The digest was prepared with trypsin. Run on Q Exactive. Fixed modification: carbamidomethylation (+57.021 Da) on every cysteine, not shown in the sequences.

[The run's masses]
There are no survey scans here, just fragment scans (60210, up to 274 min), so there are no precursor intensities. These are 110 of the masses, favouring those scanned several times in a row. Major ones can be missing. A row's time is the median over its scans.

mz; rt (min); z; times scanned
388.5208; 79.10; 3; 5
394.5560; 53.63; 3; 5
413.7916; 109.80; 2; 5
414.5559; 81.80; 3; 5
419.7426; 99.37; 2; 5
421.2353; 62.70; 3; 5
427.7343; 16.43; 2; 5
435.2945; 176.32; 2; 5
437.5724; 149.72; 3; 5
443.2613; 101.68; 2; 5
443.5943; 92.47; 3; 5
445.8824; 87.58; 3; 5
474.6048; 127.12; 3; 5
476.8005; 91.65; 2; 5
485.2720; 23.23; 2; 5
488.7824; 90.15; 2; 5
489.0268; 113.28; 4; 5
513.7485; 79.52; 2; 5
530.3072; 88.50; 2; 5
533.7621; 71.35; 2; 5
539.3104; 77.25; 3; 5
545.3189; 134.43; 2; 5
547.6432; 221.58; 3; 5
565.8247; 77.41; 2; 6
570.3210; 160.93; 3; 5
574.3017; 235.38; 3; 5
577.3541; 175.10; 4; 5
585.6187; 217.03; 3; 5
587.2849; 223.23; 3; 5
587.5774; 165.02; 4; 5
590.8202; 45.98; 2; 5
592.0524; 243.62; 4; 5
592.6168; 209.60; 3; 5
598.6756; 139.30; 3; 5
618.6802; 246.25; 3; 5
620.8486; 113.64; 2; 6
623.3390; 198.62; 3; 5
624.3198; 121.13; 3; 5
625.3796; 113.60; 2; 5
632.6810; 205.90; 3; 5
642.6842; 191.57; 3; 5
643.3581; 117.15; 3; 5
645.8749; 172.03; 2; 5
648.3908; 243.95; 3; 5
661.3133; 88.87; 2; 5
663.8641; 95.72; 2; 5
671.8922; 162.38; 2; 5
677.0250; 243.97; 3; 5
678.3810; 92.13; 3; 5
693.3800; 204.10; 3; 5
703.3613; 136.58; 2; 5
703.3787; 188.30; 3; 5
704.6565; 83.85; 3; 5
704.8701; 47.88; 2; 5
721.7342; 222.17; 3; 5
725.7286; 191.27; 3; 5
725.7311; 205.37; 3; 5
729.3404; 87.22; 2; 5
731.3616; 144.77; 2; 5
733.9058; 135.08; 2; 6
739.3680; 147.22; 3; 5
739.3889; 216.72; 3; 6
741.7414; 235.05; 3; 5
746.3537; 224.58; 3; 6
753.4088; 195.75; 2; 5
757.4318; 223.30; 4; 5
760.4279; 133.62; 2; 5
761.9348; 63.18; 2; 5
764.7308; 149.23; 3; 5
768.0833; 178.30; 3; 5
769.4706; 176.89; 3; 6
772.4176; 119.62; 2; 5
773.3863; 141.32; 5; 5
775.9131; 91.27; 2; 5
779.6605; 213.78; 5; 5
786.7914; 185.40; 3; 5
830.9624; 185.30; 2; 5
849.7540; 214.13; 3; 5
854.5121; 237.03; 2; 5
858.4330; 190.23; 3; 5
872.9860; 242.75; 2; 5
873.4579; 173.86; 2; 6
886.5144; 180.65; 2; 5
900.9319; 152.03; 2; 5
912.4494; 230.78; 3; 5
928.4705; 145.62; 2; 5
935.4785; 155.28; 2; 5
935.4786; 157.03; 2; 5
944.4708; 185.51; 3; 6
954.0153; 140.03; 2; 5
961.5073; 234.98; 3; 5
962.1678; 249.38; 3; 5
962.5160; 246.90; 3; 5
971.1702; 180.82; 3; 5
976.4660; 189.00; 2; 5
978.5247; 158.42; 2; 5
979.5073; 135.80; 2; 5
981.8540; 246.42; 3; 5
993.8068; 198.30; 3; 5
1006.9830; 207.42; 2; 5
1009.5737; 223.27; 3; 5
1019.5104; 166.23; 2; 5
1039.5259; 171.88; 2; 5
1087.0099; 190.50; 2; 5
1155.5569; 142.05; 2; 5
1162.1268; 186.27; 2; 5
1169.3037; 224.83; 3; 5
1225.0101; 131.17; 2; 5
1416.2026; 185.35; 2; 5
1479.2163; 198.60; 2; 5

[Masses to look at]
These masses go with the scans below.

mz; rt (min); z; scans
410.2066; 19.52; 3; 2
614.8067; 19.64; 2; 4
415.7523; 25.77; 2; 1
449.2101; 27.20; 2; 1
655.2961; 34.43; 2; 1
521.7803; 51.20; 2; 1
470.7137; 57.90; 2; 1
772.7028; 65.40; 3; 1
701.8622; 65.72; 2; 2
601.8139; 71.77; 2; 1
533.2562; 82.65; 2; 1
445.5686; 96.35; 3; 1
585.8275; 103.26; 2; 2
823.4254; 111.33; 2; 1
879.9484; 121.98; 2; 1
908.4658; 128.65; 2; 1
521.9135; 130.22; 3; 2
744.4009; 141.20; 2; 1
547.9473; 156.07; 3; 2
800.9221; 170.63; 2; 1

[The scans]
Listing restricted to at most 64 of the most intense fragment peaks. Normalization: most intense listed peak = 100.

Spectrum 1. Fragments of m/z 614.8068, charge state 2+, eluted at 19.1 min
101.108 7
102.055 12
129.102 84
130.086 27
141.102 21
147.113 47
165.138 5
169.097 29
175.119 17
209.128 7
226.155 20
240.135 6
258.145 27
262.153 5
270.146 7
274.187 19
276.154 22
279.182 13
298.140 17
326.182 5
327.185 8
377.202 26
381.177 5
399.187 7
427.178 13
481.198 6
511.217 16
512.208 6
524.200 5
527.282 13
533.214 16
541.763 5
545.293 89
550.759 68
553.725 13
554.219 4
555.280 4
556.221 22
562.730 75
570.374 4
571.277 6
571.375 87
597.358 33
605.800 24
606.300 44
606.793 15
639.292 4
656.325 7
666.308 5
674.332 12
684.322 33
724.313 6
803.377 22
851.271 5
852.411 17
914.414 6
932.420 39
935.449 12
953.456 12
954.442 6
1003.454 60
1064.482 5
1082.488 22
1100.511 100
Peak identities: 147.113 -> y1 +K; 276.154 -> y2 +E; 545.293 -> y5 +PTA; 674.332 -> y6 +E; 803.377 -> y7 +E; 932.420 -> y8 +E; 1003.454 -> y9 +A; 1100.511 -> y10 +P; 550.759 -> y10^2+; 226.155 -> b2 +KP; 555.280 -> b5 +AEE; 684.322 -> b6 +E; 953.456 -> b9 +PTA; 1082.488 -> b10 +E; 129.102 -> y1-H2O; 130.086 -> y1-NH3; 258.145 -> y2-H2O; 527.282 -> y5-H2O; 656.325 -> y6-H2O; 914.414 -> y8-H2O; 209.128 -> b2-NH3; 279.182 -> b3-H2O; 666.308 -> b6-H2O; 935.449 -> b9-H2O; 1064.482 -> b10-H2O; 101.108 -> a1; 605.800 -> parent-H2O^2+; 606.300 -> parent-NH3^2+; 141.102 -> internal PA-CO; 169.097 -> internal PA; 270.146 -> internal PTA; 298.140 -> internal PAE; 399.187 -> internal EPTA; 556.221 -> internal PAEEE; 102.055 -> immonium E
First choice: KPAEEEPTAEK
Posterior probability: 98%

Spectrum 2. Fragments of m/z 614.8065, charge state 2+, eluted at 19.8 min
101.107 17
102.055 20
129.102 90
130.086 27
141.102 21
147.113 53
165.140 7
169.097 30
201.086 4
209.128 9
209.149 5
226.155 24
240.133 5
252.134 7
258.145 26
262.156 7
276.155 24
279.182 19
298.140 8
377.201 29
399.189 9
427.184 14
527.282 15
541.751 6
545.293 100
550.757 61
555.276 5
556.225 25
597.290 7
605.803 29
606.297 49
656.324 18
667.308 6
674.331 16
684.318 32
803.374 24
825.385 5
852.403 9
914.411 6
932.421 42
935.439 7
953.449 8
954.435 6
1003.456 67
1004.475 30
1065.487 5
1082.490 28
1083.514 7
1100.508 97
Same precursor as scan 1. Recurring here: scan 1's y2, y5, y6, y7, y8, y9, y10 and y10^2+.
Peak identities: 147.113 -> y1 +K; 276.155 -> y2 +E; 545.293 -> y5 +PTA; 674.331 -> y6 +E; 803.374 -> y7 +E; 932.421 -> y8 +E; 1003.456 -> y9 +A; 1100.508 -> y10 +P; 550.757 -> y10^2+; 226.155 -> b2 +KP; 555.276 -> b5 +AEE; 684.318 -> b6 +E; 953.449 -> b9 +PTA; 1082.490 -> b10 +E; 541.751 -> b10^2+; 129.102 -> y1-H2O; 130.086 -> y1-NH3; 258.145 -> y2-H2O; 527.282 -> y5-H2O; 656.324 -> y6-H2O; 914.411 -> y8-H2O; 209.128 -> b2-NH3; 279.182 -> b3-H2O; 935.439 -> b9-H2O; 1065.487 -> b10-NH3; 101.107 -> a1; 605.803 -> parent-H2O^2+; 606.297 -> parent-NH3^2+; 141.102 -> internal PA-CO; 169.097 -> internal PA; 201.086 -> internal AE; 298.140 -> internal PAE; 399.189 -> internal EPTA; 427.184 -> internal PAEE; 556.225 -> internal PAEEE; 102.055 -> immonium E
First choice: KPAEEEPTAEK
Posterior probability: 99%

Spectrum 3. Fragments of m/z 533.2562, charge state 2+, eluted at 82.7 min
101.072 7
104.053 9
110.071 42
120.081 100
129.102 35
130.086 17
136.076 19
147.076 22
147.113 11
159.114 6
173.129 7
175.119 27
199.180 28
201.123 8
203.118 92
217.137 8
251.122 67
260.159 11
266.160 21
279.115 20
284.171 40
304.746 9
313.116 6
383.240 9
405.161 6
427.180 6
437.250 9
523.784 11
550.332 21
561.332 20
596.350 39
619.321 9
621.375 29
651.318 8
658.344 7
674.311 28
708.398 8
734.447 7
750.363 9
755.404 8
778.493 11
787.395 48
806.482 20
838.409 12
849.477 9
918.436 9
Peak identities: 147.113 -> y1 +K; 284.171 -> y2 +H; 383.240 -> y3 +V; 674.311 -> y5 +CM; 787.395 -> y6 +L; 918.436 -> y7 +M; 279.115 -> b2 +FM; 129.102 -> y1-H2O; 130.086 -> y1-NH3; 266.160 -> y2-H2O; 251.122 -> a2; 405.161 -> internal MLC; 104.053 -> immonium M; 110.071 -> immonium H; 120.081 -> immonium F
First choice: FMLCMVHK
Posterior probability: 50%
Other contenders: FMICMVHK - 50%
The I/L forms fit the peaks equally well.

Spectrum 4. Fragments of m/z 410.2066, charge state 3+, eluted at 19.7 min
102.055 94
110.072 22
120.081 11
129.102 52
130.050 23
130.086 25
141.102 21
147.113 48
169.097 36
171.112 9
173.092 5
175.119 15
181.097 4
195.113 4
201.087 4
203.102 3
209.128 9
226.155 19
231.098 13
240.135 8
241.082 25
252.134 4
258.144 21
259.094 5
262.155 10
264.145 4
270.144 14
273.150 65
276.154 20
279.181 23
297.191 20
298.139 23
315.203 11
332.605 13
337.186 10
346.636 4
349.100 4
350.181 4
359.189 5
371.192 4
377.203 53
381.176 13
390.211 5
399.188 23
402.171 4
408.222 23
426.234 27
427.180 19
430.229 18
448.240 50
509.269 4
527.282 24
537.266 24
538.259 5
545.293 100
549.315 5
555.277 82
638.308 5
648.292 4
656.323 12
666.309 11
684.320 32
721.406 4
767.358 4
The same neutral mass as scan 2, in a different charge state and at about the same time. Shared peaks include scan 2's b2, b5, b6, y1, y2 and y5.
Peak identities: 147.113 -> y1 +K; 276.154 -> y2 +E; 448.240 -> y4 +TA; 545.293 -> y5 +P; 273.150 -> y5^2+; 226.155 -> b2 +KP; 297.191 -> b3 +A; 426.234 -> b4 +E; 555.277 -> b5 +E; 684.320 -> b6 +E; 129.102 -> y1-H2O; 130.086 -> y1-NH3; 258.144 -> y2-H2O; 430.229 -> y4-H2O; 527.282 -> y5-H2O; 264.145 -> y5-H2O^2+; 656.323 -> y6-H2O; 209.128 -> b2-NH3; 279.181 -> b3-H2O; 408.222 -> b4-H2O; 537.266 -> b5-H2O; 666.309 -> b6-H2O; 141.102 -> internal PA-CO; 169.097 -> internal PA; 173.092 -> internal TA; 201.087 -> internal AE; 231.098 -> internal EE-CO; 241.082 -> internal EE-H2O; 252.134 -> internal PTA-H2O; 259.094 -> internal EE; 270.144 -> internal PTA; 298.139 -> internal PAE; 399.188 -> internal EPTA; 427.180 -> internal PAEE; 102.055 -> immonium E
First choice: KPAEEEPTAEK
Posterior probability: 98%

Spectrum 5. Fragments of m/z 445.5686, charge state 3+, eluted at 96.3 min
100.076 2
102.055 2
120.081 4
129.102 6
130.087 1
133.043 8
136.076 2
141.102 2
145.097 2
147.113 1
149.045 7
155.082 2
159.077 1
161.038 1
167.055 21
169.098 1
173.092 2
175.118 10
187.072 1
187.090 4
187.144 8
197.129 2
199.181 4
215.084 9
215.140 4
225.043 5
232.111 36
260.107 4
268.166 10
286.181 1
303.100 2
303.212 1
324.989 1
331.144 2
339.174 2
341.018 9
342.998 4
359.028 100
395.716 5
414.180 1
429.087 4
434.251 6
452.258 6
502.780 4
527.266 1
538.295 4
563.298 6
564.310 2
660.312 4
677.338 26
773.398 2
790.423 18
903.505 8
Peak identities: 175.118 -> y1 +R; 303.212 -> y2 +K; 434.251 -> y3 +M; 563.298 -> y4 +E; 677.338 -> y5 +N; 339.174 -> y5^2+; 790.423 -> y6 +L; 395.716 -> y6^2+; 903.505 -> y7 +L; 452.258 -> y7^2+; 502.780 -> y8^2+ +T; 538.295 -> y9^2+ +A; 260.107 -> b2 +CV; 331.144 -> b3 +A; 660.312 -> y5-NH3; 773.398 -> y6-NH3; 414.180 -> b4-H2O; 527.266 -> b5-H2O; 133.043 -> a1; 232.111 -> a2; 145.097 -> internal AT-CO; 155.082 -> internal AT-H2O; 173.092 -> internal AT; 187.144 -> internal TL-CO; 197.129 -> internal TL-H2O; 215.140 -> internal TL; 102.055 -> immonium E
First choice: CVATLLNEMKR
Posterior probability: 99%

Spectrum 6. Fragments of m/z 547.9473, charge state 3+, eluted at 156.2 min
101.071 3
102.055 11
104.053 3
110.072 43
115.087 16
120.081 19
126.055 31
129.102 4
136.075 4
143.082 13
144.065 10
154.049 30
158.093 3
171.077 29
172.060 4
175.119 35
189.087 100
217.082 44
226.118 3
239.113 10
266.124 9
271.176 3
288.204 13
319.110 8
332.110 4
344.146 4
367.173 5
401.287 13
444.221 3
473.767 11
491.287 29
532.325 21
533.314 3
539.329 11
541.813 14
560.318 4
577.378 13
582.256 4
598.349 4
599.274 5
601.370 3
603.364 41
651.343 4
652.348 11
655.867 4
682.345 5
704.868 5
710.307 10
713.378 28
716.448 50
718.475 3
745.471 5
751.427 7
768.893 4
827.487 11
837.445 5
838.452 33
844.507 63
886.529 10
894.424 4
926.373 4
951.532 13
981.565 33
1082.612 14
Peak identities: 175.119 -> y1 +R; 288.204 -> y2 +I; 401.287 -> y3 +I; 532.325 -> y4 +M; 603.364 -> y5 +A; 716.448 -> y6 +L; 844.507 -> y7 +Q; 981.565 -> y8 +H; 491.287 -> y8^2+; 1082.612 -> y9 +T; 541.813 -> y9^2+; 598.349 -> y10^2+ +L; 655.867 -> y11^2+ +D; 713.378 -> y12^2+ +D; 217.082 -> b2 +SE; 332.110 -> b3 +D; 158.093 -> y1-NH3; 271.176 -> y2-NH3; 827.487 -> y7-NH3; 704.868 -> y12-NH3^2+; 768.893 -> y13-H2O^2+; 189.087 -> a2; 239.113 -> internal TH; 266.124 -> internal HQ; 344.146 -> internal DDL; 367.173 -> internal THQ; 101.071 -> immonium Q; 102.055 -> immonium E; 104.053 -> immonium M; 110.072 -> immonium H
First choice: SEDDLTHQLAMIIR
Posterior probability: 99%

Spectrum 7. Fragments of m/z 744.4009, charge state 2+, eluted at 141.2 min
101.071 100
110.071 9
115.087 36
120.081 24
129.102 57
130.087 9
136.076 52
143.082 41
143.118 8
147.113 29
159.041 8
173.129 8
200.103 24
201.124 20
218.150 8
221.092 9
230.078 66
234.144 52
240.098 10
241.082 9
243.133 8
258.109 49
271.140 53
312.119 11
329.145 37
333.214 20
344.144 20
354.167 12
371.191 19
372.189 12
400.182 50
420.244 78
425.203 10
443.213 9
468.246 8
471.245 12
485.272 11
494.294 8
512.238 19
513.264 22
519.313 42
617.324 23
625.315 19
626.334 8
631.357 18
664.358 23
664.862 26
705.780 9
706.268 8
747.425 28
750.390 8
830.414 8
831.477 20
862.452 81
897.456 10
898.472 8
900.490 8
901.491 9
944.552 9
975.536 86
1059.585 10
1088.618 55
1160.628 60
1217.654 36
Peak identities: 147.113 -> y1 +K; 234.144 -> y2 +S; 333.214 -> y3 +V; 420.244 -> y4 +S; 519.313 -> y5 +V; 747.425 -> y7 +EV; 862.452 -> y8 +D; 975.536 -> y9 +L; 1088.618 -> y10 +L; 1217.654 -> y11 +E; 143.082 -> b2 +AA; 271.140 -> b3 +Q; 400.182 -> b4 +E; 513.264 -> b5 +L; 129.102 -> y1-H2O; 130.087 -> y1-NH3; 664.358 -> y12-H2O^2+; 115.087 -> a2; 372.189 -> a4; 485.272 -> a5; 200.103 -> internal AQ; 240.098 -> internal QE-H2O; 243.133 -> internal EL; 258.109 -> internal QE; 329.145 -> internal AQE; 344.144 -> internal DEV; 371.191 -> internal QEL; 443.213 -> internal DEVV; 471.245 -> internal ELLD; 101.071 -> immonium Q; 664.862 -> y12-H2O^2+ 13C
First choice: AAQELLDEVVSVSK
Posterior probability: 99%

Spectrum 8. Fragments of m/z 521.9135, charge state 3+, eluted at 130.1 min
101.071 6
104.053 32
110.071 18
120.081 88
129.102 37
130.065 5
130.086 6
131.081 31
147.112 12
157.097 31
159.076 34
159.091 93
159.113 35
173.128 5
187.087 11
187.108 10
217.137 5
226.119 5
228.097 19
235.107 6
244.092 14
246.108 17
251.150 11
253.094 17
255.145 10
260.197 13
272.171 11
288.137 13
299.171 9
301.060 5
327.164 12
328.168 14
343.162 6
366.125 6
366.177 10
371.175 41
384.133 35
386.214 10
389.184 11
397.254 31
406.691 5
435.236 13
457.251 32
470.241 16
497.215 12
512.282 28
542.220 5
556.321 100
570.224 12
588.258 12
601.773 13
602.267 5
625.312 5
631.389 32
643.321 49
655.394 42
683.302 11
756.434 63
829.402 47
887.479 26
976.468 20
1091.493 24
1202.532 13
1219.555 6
Peak identities: 147.112 -> y1 +K; 260.197 -> y2 +I; 397.254 -> y3 +H; 512.282 -> y4 +D; 643.321 -> y5 +M; 829.402 -> y6 +W; 976.468 -> y7 +F; 1091.493 -> y8 +D; 1219.555 -> y9 +Q; 159.076 -> b2 +TG; 246.108 -> b3 +S; 588.258 -> b6 +VQD; 129.102 -> y1-H2O; 130.086 -> y1-NH3; 625.312 -> y5-H2O; 406.691 -> y6-NH3^2+; 1202.532 -> y9-NH3; 601.773 -> y9-NH3^2+; 228.097 -> b3-H2O; 327.164 -> b4-H2O; 131.081 -> a2; 159.113 -> internal SV-CO; 187.108 -> internal SV; 244.092 -> internal QD; 251.150 -> internal HI; 253.094 -> internal DH; 343.162 -> internal VQD; 366.177 -> internal DHI; 384.133 -> internal MDH; 497.215 -> internal MDHI; 101.071 -> immonium Q; 104.053 -> immonium M; 110.071 -> immonium H; 120.081 -> immonium F; 159.091 -> immonium W
First choice: TGSVQDFWMDHIK
Posterior probability: 99%

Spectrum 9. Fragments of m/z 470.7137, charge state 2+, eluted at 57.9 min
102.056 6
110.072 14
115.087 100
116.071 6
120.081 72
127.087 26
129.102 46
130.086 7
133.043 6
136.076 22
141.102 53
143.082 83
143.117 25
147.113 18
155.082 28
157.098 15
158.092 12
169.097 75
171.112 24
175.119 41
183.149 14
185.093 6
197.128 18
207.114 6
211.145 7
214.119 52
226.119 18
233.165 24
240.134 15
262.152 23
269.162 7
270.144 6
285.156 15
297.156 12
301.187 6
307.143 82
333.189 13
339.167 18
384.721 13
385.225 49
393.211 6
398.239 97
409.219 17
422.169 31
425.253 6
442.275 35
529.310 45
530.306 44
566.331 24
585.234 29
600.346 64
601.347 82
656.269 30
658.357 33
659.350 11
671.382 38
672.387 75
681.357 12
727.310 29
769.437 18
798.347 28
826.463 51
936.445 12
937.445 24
Peak identities: 147.113 -> y1 +K; 307.143 -> y2 +C; 422.169 -> y3 +D; 585.234 -> y4 +Y; 656.269 -> y5 +A; 727.310 -> y6 +A; 798.347 -> y7 +A; 143.082 -> b1 +[+43.0058]-V; 214.119 -> b2 +A; 285.156 -> b3 +A; 129.102 -> y1-H2O; 130.086 -> y1-NH3; 115.087 -> a1; 133.043 -> immonium C(cam); 136.076 -> immonium Y
First choice: [+43.0058]-VAAAYDCK
Posterior probability: 85%

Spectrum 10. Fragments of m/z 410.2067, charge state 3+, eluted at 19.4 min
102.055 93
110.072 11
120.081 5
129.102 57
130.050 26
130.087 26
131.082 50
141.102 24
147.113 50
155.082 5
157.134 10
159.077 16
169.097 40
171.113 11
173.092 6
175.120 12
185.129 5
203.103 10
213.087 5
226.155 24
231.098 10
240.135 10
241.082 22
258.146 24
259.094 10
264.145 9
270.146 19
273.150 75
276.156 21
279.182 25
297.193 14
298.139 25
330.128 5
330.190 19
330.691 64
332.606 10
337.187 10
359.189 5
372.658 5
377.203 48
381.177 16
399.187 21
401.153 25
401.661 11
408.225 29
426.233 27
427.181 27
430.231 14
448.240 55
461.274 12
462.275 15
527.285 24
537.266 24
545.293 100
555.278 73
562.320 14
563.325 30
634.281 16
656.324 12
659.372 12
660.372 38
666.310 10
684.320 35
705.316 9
Same neutral mass as scan 2, at another charge and at about the same time. Shared peaks include that scan's b2, b5, b6, y1, y2 and y5.
Peak identities: 147.113 -> y1 +K; 276.156 -> y2 +E; 448.240 -> y4 +TA; 545.293 -> y5 +P; 273.150 -> y5^2+; 226.155 -> b2 +KP; 297.193 -> b3 +A; 426.233 -> b4 +E; 555.278 -> b5 +E; 684.320 -> b6 +E; 129.102 -> y1-H2O; 130.087 -> y1-NH3; 258.146 -> y2-H2O; 430.231 -> y4-H2O; 527.285 -> y5-H2O; 264.145 -> y5-H2O^2+; 656.324 -> y6-H2O; 279.182 -> b3-H2O; 408.225 -> b4-H2O; 537.266 -> b5-H2O; 666.310 -> b6-H2O; 141.102 -> internal PA-CO; 155.082 -> internal TA-H2O; 169.097 -> internal PA; 173.092 -> internal TA; 231.098 -> internal EE-CO; 241.082 -> internal EE-H2O; 259.094 -> internal EE; 270.146 -> internal PTA; 298.139 -> internal PAE; 330.128 -> internal AEE; 399.187 -> internal EPTA; 427.181 -> internal PAEE; 102.055 -> immonium E
First choice: KPAEEEPTAEK
Posterior probability: 98%

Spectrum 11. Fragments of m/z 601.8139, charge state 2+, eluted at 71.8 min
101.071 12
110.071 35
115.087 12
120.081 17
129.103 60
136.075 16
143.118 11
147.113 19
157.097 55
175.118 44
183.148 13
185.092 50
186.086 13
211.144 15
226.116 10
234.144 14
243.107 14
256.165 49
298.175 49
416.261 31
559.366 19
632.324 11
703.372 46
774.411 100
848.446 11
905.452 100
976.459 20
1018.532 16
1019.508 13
Peak identities: 175.118 -> y1 +R; 416.261 -> y4 +VAA; 703.372 -> y7 +ATD; 774.411 -> y8 +A; 905.452 -> y9 +M; 1018.532 -> y10 +I; 185.092 -> b2 +SP; 298.175 -> b3 +I; 157.097 -> a2; 183.148 -> internal PI-CO; 211.144 -> internal PI
First choice: SPIMAATDVAAR
Posterior probability: 99%

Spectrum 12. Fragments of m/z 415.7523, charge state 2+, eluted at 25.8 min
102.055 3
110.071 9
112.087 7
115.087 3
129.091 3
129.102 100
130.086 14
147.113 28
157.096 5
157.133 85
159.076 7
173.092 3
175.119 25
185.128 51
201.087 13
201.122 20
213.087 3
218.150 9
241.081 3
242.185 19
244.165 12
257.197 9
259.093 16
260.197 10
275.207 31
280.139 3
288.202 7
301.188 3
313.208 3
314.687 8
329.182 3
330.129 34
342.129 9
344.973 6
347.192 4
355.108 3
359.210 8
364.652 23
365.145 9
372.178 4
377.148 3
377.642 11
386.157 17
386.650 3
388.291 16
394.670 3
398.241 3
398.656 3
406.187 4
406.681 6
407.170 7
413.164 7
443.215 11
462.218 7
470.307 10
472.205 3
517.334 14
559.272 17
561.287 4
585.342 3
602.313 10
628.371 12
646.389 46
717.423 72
Peak identities: no ion series assigned
First choice: not identified

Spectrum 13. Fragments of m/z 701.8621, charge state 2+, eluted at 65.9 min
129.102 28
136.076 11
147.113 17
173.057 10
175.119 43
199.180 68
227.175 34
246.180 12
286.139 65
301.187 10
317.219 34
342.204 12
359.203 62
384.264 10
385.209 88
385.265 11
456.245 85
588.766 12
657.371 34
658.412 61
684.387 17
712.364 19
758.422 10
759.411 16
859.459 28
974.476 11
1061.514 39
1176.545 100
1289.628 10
Peak identities: 175.119 -> y1 +R; 359.203 -> y3 +PS; 657.371 -> y6 +GQI; 758.422 -> y7 +T; 859.459 -> y8 +T; 974.476 -> y9 +D; 1061.514 -> y10 +S; 1176.545 -> y11 +D; 588.766 -> y11^2+; 1289.628 -> y12 +L; 227.175 -> b2 +IL; 342.204 -> b3 +D; 199.180 -> a2
First choice: ILDSDTTGQIPSR
Posterior probability: 99%

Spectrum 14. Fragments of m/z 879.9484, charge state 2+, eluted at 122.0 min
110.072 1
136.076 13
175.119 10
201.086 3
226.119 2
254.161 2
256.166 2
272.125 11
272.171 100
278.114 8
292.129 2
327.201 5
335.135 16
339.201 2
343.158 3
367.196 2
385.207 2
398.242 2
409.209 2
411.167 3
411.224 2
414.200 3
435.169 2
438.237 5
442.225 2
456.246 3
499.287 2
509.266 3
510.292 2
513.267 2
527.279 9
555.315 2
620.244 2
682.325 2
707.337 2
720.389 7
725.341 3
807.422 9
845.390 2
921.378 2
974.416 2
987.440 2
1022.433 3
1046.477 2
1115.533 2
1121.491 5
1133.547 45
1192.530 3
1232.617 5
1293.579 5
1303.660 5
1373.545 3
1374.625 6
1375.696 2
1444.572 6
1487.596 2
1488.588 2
Peak identities: 409.209 -> y3 +FDK; 720.389 -> y6 +PTI; 807.422 -> y7 +S; 1133.547 -> y10 +PND; 1232.617 -> y11 +V; 1303.660 -> y12 +A; 201.086 -> b2 +EA; 272.125 -> b3 +A; 385.207 -> b4 +L; 456.246 -> b5 +A; 527.279 -> b6 +A; 1115.533 -> y10-H2O; 367.196 -> b4-H2O; 438.237 -> b5-H2O; 509.266 -> b6-H2O; 499.287 -> a6; 256.166 -> internal AAL; 327.201 -> internal AALA; 339.201 -> internal AAVP
First choice: EAALAAVPNDSPTIFDK
Posterior probability: 99%

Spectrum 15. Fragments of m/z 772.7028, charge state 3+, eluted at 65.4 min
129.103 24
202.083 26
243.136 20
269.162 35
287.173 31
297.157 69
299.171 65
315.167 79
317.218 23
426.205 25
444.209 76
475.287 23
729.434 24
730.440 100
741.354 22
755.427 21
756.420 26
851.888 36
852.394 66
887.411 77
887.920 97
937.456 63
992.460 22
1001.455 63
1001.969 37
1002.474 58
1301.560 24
Peak identities: 317.218 -> y3 +LGK; 741.354 -> y7; 851.888 -> y16^2+; 202.083 -> b2 +[+43.0058]-GT; 315.167 -> b3 +I; 444.209 -> b4 +E; 887.411 -> b9; 129.103 -> y1-H2O; 852.394 -> y8-NH3; 992.460 -> y19-H2O^2+; 297.157 -> b3-H2O; 426.205 -> b4-H2O; 287.173 -> a3; 243.136 -> internal IE
First choice: [+43.0058]-GTIEVAGTDKETTTQGHDDLGK
Posterior probability: 35%

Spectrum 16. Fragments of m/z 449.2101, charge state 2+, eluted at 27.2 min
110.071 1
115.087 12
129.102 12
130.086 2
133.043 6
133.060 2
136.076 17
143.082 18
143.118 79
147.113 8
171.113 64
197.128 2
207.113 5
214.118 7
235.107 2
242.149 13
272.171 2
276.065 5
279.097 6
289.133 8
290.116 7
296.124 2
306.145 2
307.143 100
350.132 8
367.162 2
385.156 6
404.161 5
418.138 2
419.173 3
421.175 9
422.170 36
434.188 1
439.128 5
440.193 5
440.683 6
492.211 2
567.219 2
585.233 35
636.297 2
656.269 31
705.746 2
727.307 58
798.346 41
Compared with scan 9, this peptide measures about 43.01 Da lighter. Recurring here: that scan's y1, y2, y3, y4, y5, y6 and y7. Moved by the same mass: that scan's b2 to 171.113, b3 to 242.149.
Peak identities: 147.113 -> y1 +K; 307.143 -> y2 +C; 422.170 -> y3 +D; 585.233 -> y4 +Y; 656.269 -> y5 +A; 727.307 -> y6 +A; 798.346 -> y7 +A; 171.113 -> b2 +VA; 242.149 -> b3 +A; 129.102 -> y1-H2O; 130.086 -> y1-NH3; 289.133 -> y2-H2O; 290.116 -> y2-NH3; 404.161 -> y3-H2O; 567.219 -> y4-H2O; 143.118 -> a2; 115.087 -> internal AA-CO; 143.082 -> internal AA; 207.113 -> internal AY-CO; 214.118 -> internal AAA; 235.107 -> internal AY; 276.065 -> internal DC; 279.097 -> internal YD; 306.145 -> internal AAY; 350.132 -> internal AYD; 421.175 -> internal AAYD; 439.128 -> internal YDC; 133.043 -> immonium C(cam); 136.076 -> immonium Y
First choice: VAAAYDCK
Posterior probability: 99%

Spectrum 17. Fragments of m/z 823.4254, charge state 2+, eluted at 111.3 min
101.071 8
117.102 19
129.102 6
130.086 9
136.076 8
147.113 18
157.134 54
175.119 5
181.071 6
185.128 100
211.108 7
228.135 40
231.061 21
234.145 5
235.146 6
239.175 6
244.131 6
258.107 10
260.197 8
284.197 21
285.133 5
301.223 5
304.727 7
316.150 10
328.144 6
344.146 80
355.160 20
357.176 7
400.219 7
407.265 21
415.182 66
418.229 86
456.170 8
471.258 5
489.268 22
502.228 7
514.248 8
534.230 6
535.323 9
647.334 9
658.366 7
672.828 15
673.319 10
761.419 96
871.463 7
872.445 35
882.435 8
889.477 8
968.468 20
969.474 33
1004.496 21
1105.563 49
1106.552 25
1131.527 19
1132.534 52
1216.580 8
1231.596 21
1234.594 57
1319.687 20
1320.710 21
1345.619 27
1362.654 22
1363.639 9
Peak identities: 147.113 -> y1 +K; 260.197 -> y2 +L; 407.265 -> y3 +F; 535.323 -> y4 +Q; 761.419 -> y6 +PE; 889.477 -> y7 +Q; 1004.496 -> y8 +D; 1234.594 -> y10 +ET; 1362.654 -> y11 +Q; 185.128 -> b2 +AL; 284.197 -> b3 +V; 129.102 -> y1-H2O; 130.086 -> y1-NH3; 647.334 -> y5-NH3; 871.463 -> y7-H2O; 872.445 -> y7-NH3; 1216.580 -> y10-H2O; 1345.619 -> y11-NH3; 672.828 -> y11-H2O^2+; 673.319 -> y11-NH3^2+; 157.134 -> a2; 228.135 -> internal VQ; 258.107 -> internal QE; 355.160 -> internal QPE; 357.176 -> internal VQE; 502.228 -> internal PEQF; 101.071 -> immonium Q
First choice: ALVQETDQPEQFLK
Posterior probability: 99%

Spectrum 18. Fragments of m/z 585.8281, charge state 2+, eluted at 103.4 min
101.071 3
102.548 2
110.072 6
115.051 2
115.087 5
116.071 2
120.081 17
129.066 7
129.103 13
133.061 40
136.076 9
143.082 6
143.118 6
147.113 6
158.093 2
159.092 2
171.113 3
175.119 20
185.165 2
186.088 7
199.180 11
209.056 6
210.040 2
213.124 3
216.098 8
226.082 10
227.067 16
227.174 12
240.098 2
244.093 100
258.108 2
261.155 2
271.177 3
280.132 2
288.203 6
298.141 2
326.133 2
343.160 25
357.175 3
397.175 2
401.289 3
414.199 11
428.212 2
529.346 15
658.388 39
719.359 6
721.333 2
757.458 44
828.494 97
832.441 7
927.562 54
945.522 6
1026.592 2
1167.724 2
Peak identities: 175.119 -> y1 +R; 288.203 -> y2 +L; 401.289 -> y3 +I; 529.346 -> y4 +Q; 658.388 -> y5 +E; 757.458 -> y6 +V; 828.494 -> y7 +A; 927.562 -> y8 +V; 244.093 -> b2 +NQ[+0.9840]; 343.160 -> b3 +V; 414.199 -> b4 +A; 158.093 -> y1-NH3; 271.177 -> y2-NH3; 226.082 -> b2-H2O; 227.067 -> b2-NH3; 326.133 -> b3-NH3; 397.175 -> b4-NH3; 216.098 -> a2; 143.118 -> internal VA-CO; 171.113 -> internal VA; 199.180 -> internal IL-CO; 227.174 -> internal IL; 240.098 -> internal EQ-H2O; 258.108 -> internal EQ; 357.175 -> internal VEQ; 428.212 -> internal AVEQ; 101.071 -> immonium Q
First choice: NQ[+0.9840]VAVEQILR
Posterior probability: 75%
Other contenders: N[+0.9840]QVAVEQILR - 25%
The fragments leave the site open.

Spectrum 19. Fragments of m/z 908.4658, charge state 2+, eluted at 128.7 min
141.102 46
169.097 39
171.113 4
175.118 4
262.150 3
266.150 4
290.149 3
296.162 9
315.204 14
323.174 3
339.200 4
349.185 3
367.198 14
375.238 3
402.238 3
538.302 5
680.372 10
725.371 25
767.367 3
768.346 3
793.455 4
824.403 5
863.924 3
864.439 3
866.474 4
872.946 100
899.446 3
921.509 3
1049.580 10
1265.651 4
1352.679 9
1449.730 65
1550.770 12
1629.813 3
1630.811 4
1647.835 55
Peak identities: 175.118 -> y1 +R; 262.150 -> y2 +S; 375.238 -> y3 +L; 538.302 -> y4 +Y; 680.372 -> y6 +AA; 793.455 -> y7 +I; 921.509 -> y8 +Q; 1049.580 -> y9 +Q; 1265.651 -> y11 +SE; 1647.835 -> y15; 872.946 -> y16^2+ +P; 169.097 -> b2 +AP; 767.367 -> b8; 1629.813 -> y15-H2O; 1630.811 -> y15-NH3; 864.439 -> y16-NH3^2+; 141.102 -> a2; 899.446 -> parent-H2O^2+; 296.162 -> internal TPP
First choice: APSTPPSEQQIAAYLSR
Posterior probability: 65%
Other contenders: ASPTPPSEQQIAAYLSR - 10%
Two adjacent residues could be the other way round.

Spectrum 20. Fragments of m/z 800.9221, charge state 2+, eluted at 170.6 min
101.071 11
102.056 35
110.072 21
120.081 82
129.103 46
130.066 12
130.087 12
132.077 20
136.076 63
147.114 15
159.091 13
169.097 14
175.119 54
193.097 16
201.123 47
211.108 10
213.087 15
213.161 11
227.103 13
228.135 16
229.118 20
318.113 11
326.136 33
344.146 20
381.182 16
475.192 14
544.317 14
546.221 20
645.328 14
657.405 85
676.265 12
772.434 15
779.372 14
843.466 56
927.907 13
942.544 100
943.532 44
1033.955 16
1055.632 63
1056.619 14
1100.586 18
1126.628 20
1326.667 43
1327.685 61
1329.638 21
Peak identities: 175.119 -> y1 +R; 544.317 -> y5; 657.405 -> y6 +L; 772.434 -> y7 +D; 843.466 -> y8 +A; 942.544 -> y9 +V; 1055.632 -> y10 +I; 229.118 -> b2 +EV; 344.146 -> b3 +D; 475.192 -> b4 +M; 546.221 -> b5 +A; 211.108 -> b2-H2O; 326.136 -> b3-H2O; 102.056 -> a1; 201.123 -> a2; 213.161 -> internal IV; 318.113 -> internal DMA; 101.071 -> immonium Q
First choice: EVDMAIVADLGALQR
Posterior probability: 99%

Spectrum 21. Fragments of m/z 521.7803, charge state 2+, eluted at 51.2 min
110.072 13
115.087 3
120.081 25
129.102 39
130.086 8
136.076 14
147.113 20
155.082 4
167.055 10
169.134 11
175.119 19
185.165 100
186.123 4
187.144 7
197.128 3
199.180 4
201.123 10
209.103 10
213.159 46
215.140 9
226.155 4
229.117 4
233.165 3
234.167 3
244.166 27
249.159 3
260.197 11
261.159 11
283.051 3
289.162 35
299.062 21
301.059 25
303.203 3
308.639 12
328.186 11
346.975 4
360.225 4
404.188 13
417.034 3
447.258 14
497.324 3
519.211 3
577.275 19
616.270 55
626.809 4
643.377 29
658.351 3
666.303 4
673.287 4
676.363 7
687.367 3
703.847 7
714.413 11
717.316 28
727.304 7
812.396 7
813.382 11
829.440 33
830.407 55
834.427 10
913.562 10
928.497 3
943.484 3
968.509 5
Peak identities: 175.119 -> y1 +R; 289.162 -> y2 +N; 404.188 -> y3 +D; 519.211 -> y4 +D; 616.270 -> y5 +P; 308.639 -> y5^2+; 717.316 -> y6 +T; 830.407 -> y7 +L; 943.484 -> y8 +L; 213.159 -> b2 +VL; 812.396 -> y7-H2O; 185.165 -> a2; 187.144 -> internal LT-CO; 197.128 -> internal LT-H2O; 215.140 -> internal LT
First choice: VLLTPDDNR
Posterior probability: 99%

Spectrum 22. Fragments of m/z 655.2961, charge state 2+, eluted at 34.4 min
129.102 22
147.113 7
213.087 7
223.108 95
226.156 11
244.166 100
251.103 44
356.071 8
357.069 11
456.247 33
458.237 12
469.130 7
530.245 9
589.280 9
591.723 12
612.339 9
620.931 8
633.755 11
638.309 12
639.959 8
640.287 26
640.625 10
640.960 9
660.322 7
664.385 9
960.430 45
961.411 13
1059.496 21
Peak identities: 147.113 -> y1 +K; 458.237 -> y4 +HSS; 589.280 -> y5 +M; 660.322 -> y6 +A; 960.430 -> y9 +GDQ; 1059.496 -> y10 +V; 530.245 -> y10^2+; 251.103 -> b2 +SY; 129.102 -> y1-H2O; 223.108 -> a2
First choice: SYVGDQAMHSSK
Posterior probability: 99%

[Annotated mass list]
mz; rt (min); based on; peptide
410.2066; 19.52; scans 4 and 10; KPAEEEPTAEK
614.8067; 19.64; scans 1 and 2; KPAEEEPTAEK
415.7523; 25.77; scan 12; unassigned
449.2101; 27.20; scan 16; VAAAYDCK
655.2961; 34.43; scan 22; SYVGDQAMHSSK
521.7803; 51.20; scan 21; VLLTPDDNR
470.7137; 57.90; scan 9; [+43.0058]-VAAAYDCK
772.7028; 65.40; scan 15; [+43.0058]-GTIEVAGTDKETTTQGHDDLGK (only a guess)
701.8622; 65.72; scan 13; ILDSDTTGQIPSR
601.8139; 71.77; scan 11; SPIMAATDVAAR
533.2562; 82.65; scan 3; FMLCMVHK (I or L uncertain)
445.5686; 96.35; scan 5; CVATLLNEMKR
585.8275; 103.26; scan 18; NQ[+0.9840]VAVEQILR (site uncertain)
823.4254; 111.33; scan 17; ALVQETDQPEQFLK
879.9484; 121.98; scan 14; EAALAAVPNDSPTIFDK
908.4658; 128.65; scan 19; APSTPPSEQQIAAYLSR (uncertain)
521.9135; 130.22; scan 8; TGSVQDFWMDHIK
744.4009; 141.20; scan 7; AAQELLDEVVSVSK
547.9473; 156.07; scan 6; SEDDLTHQLAMIIR
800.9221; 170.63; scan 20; EVDMAIVADLGALQR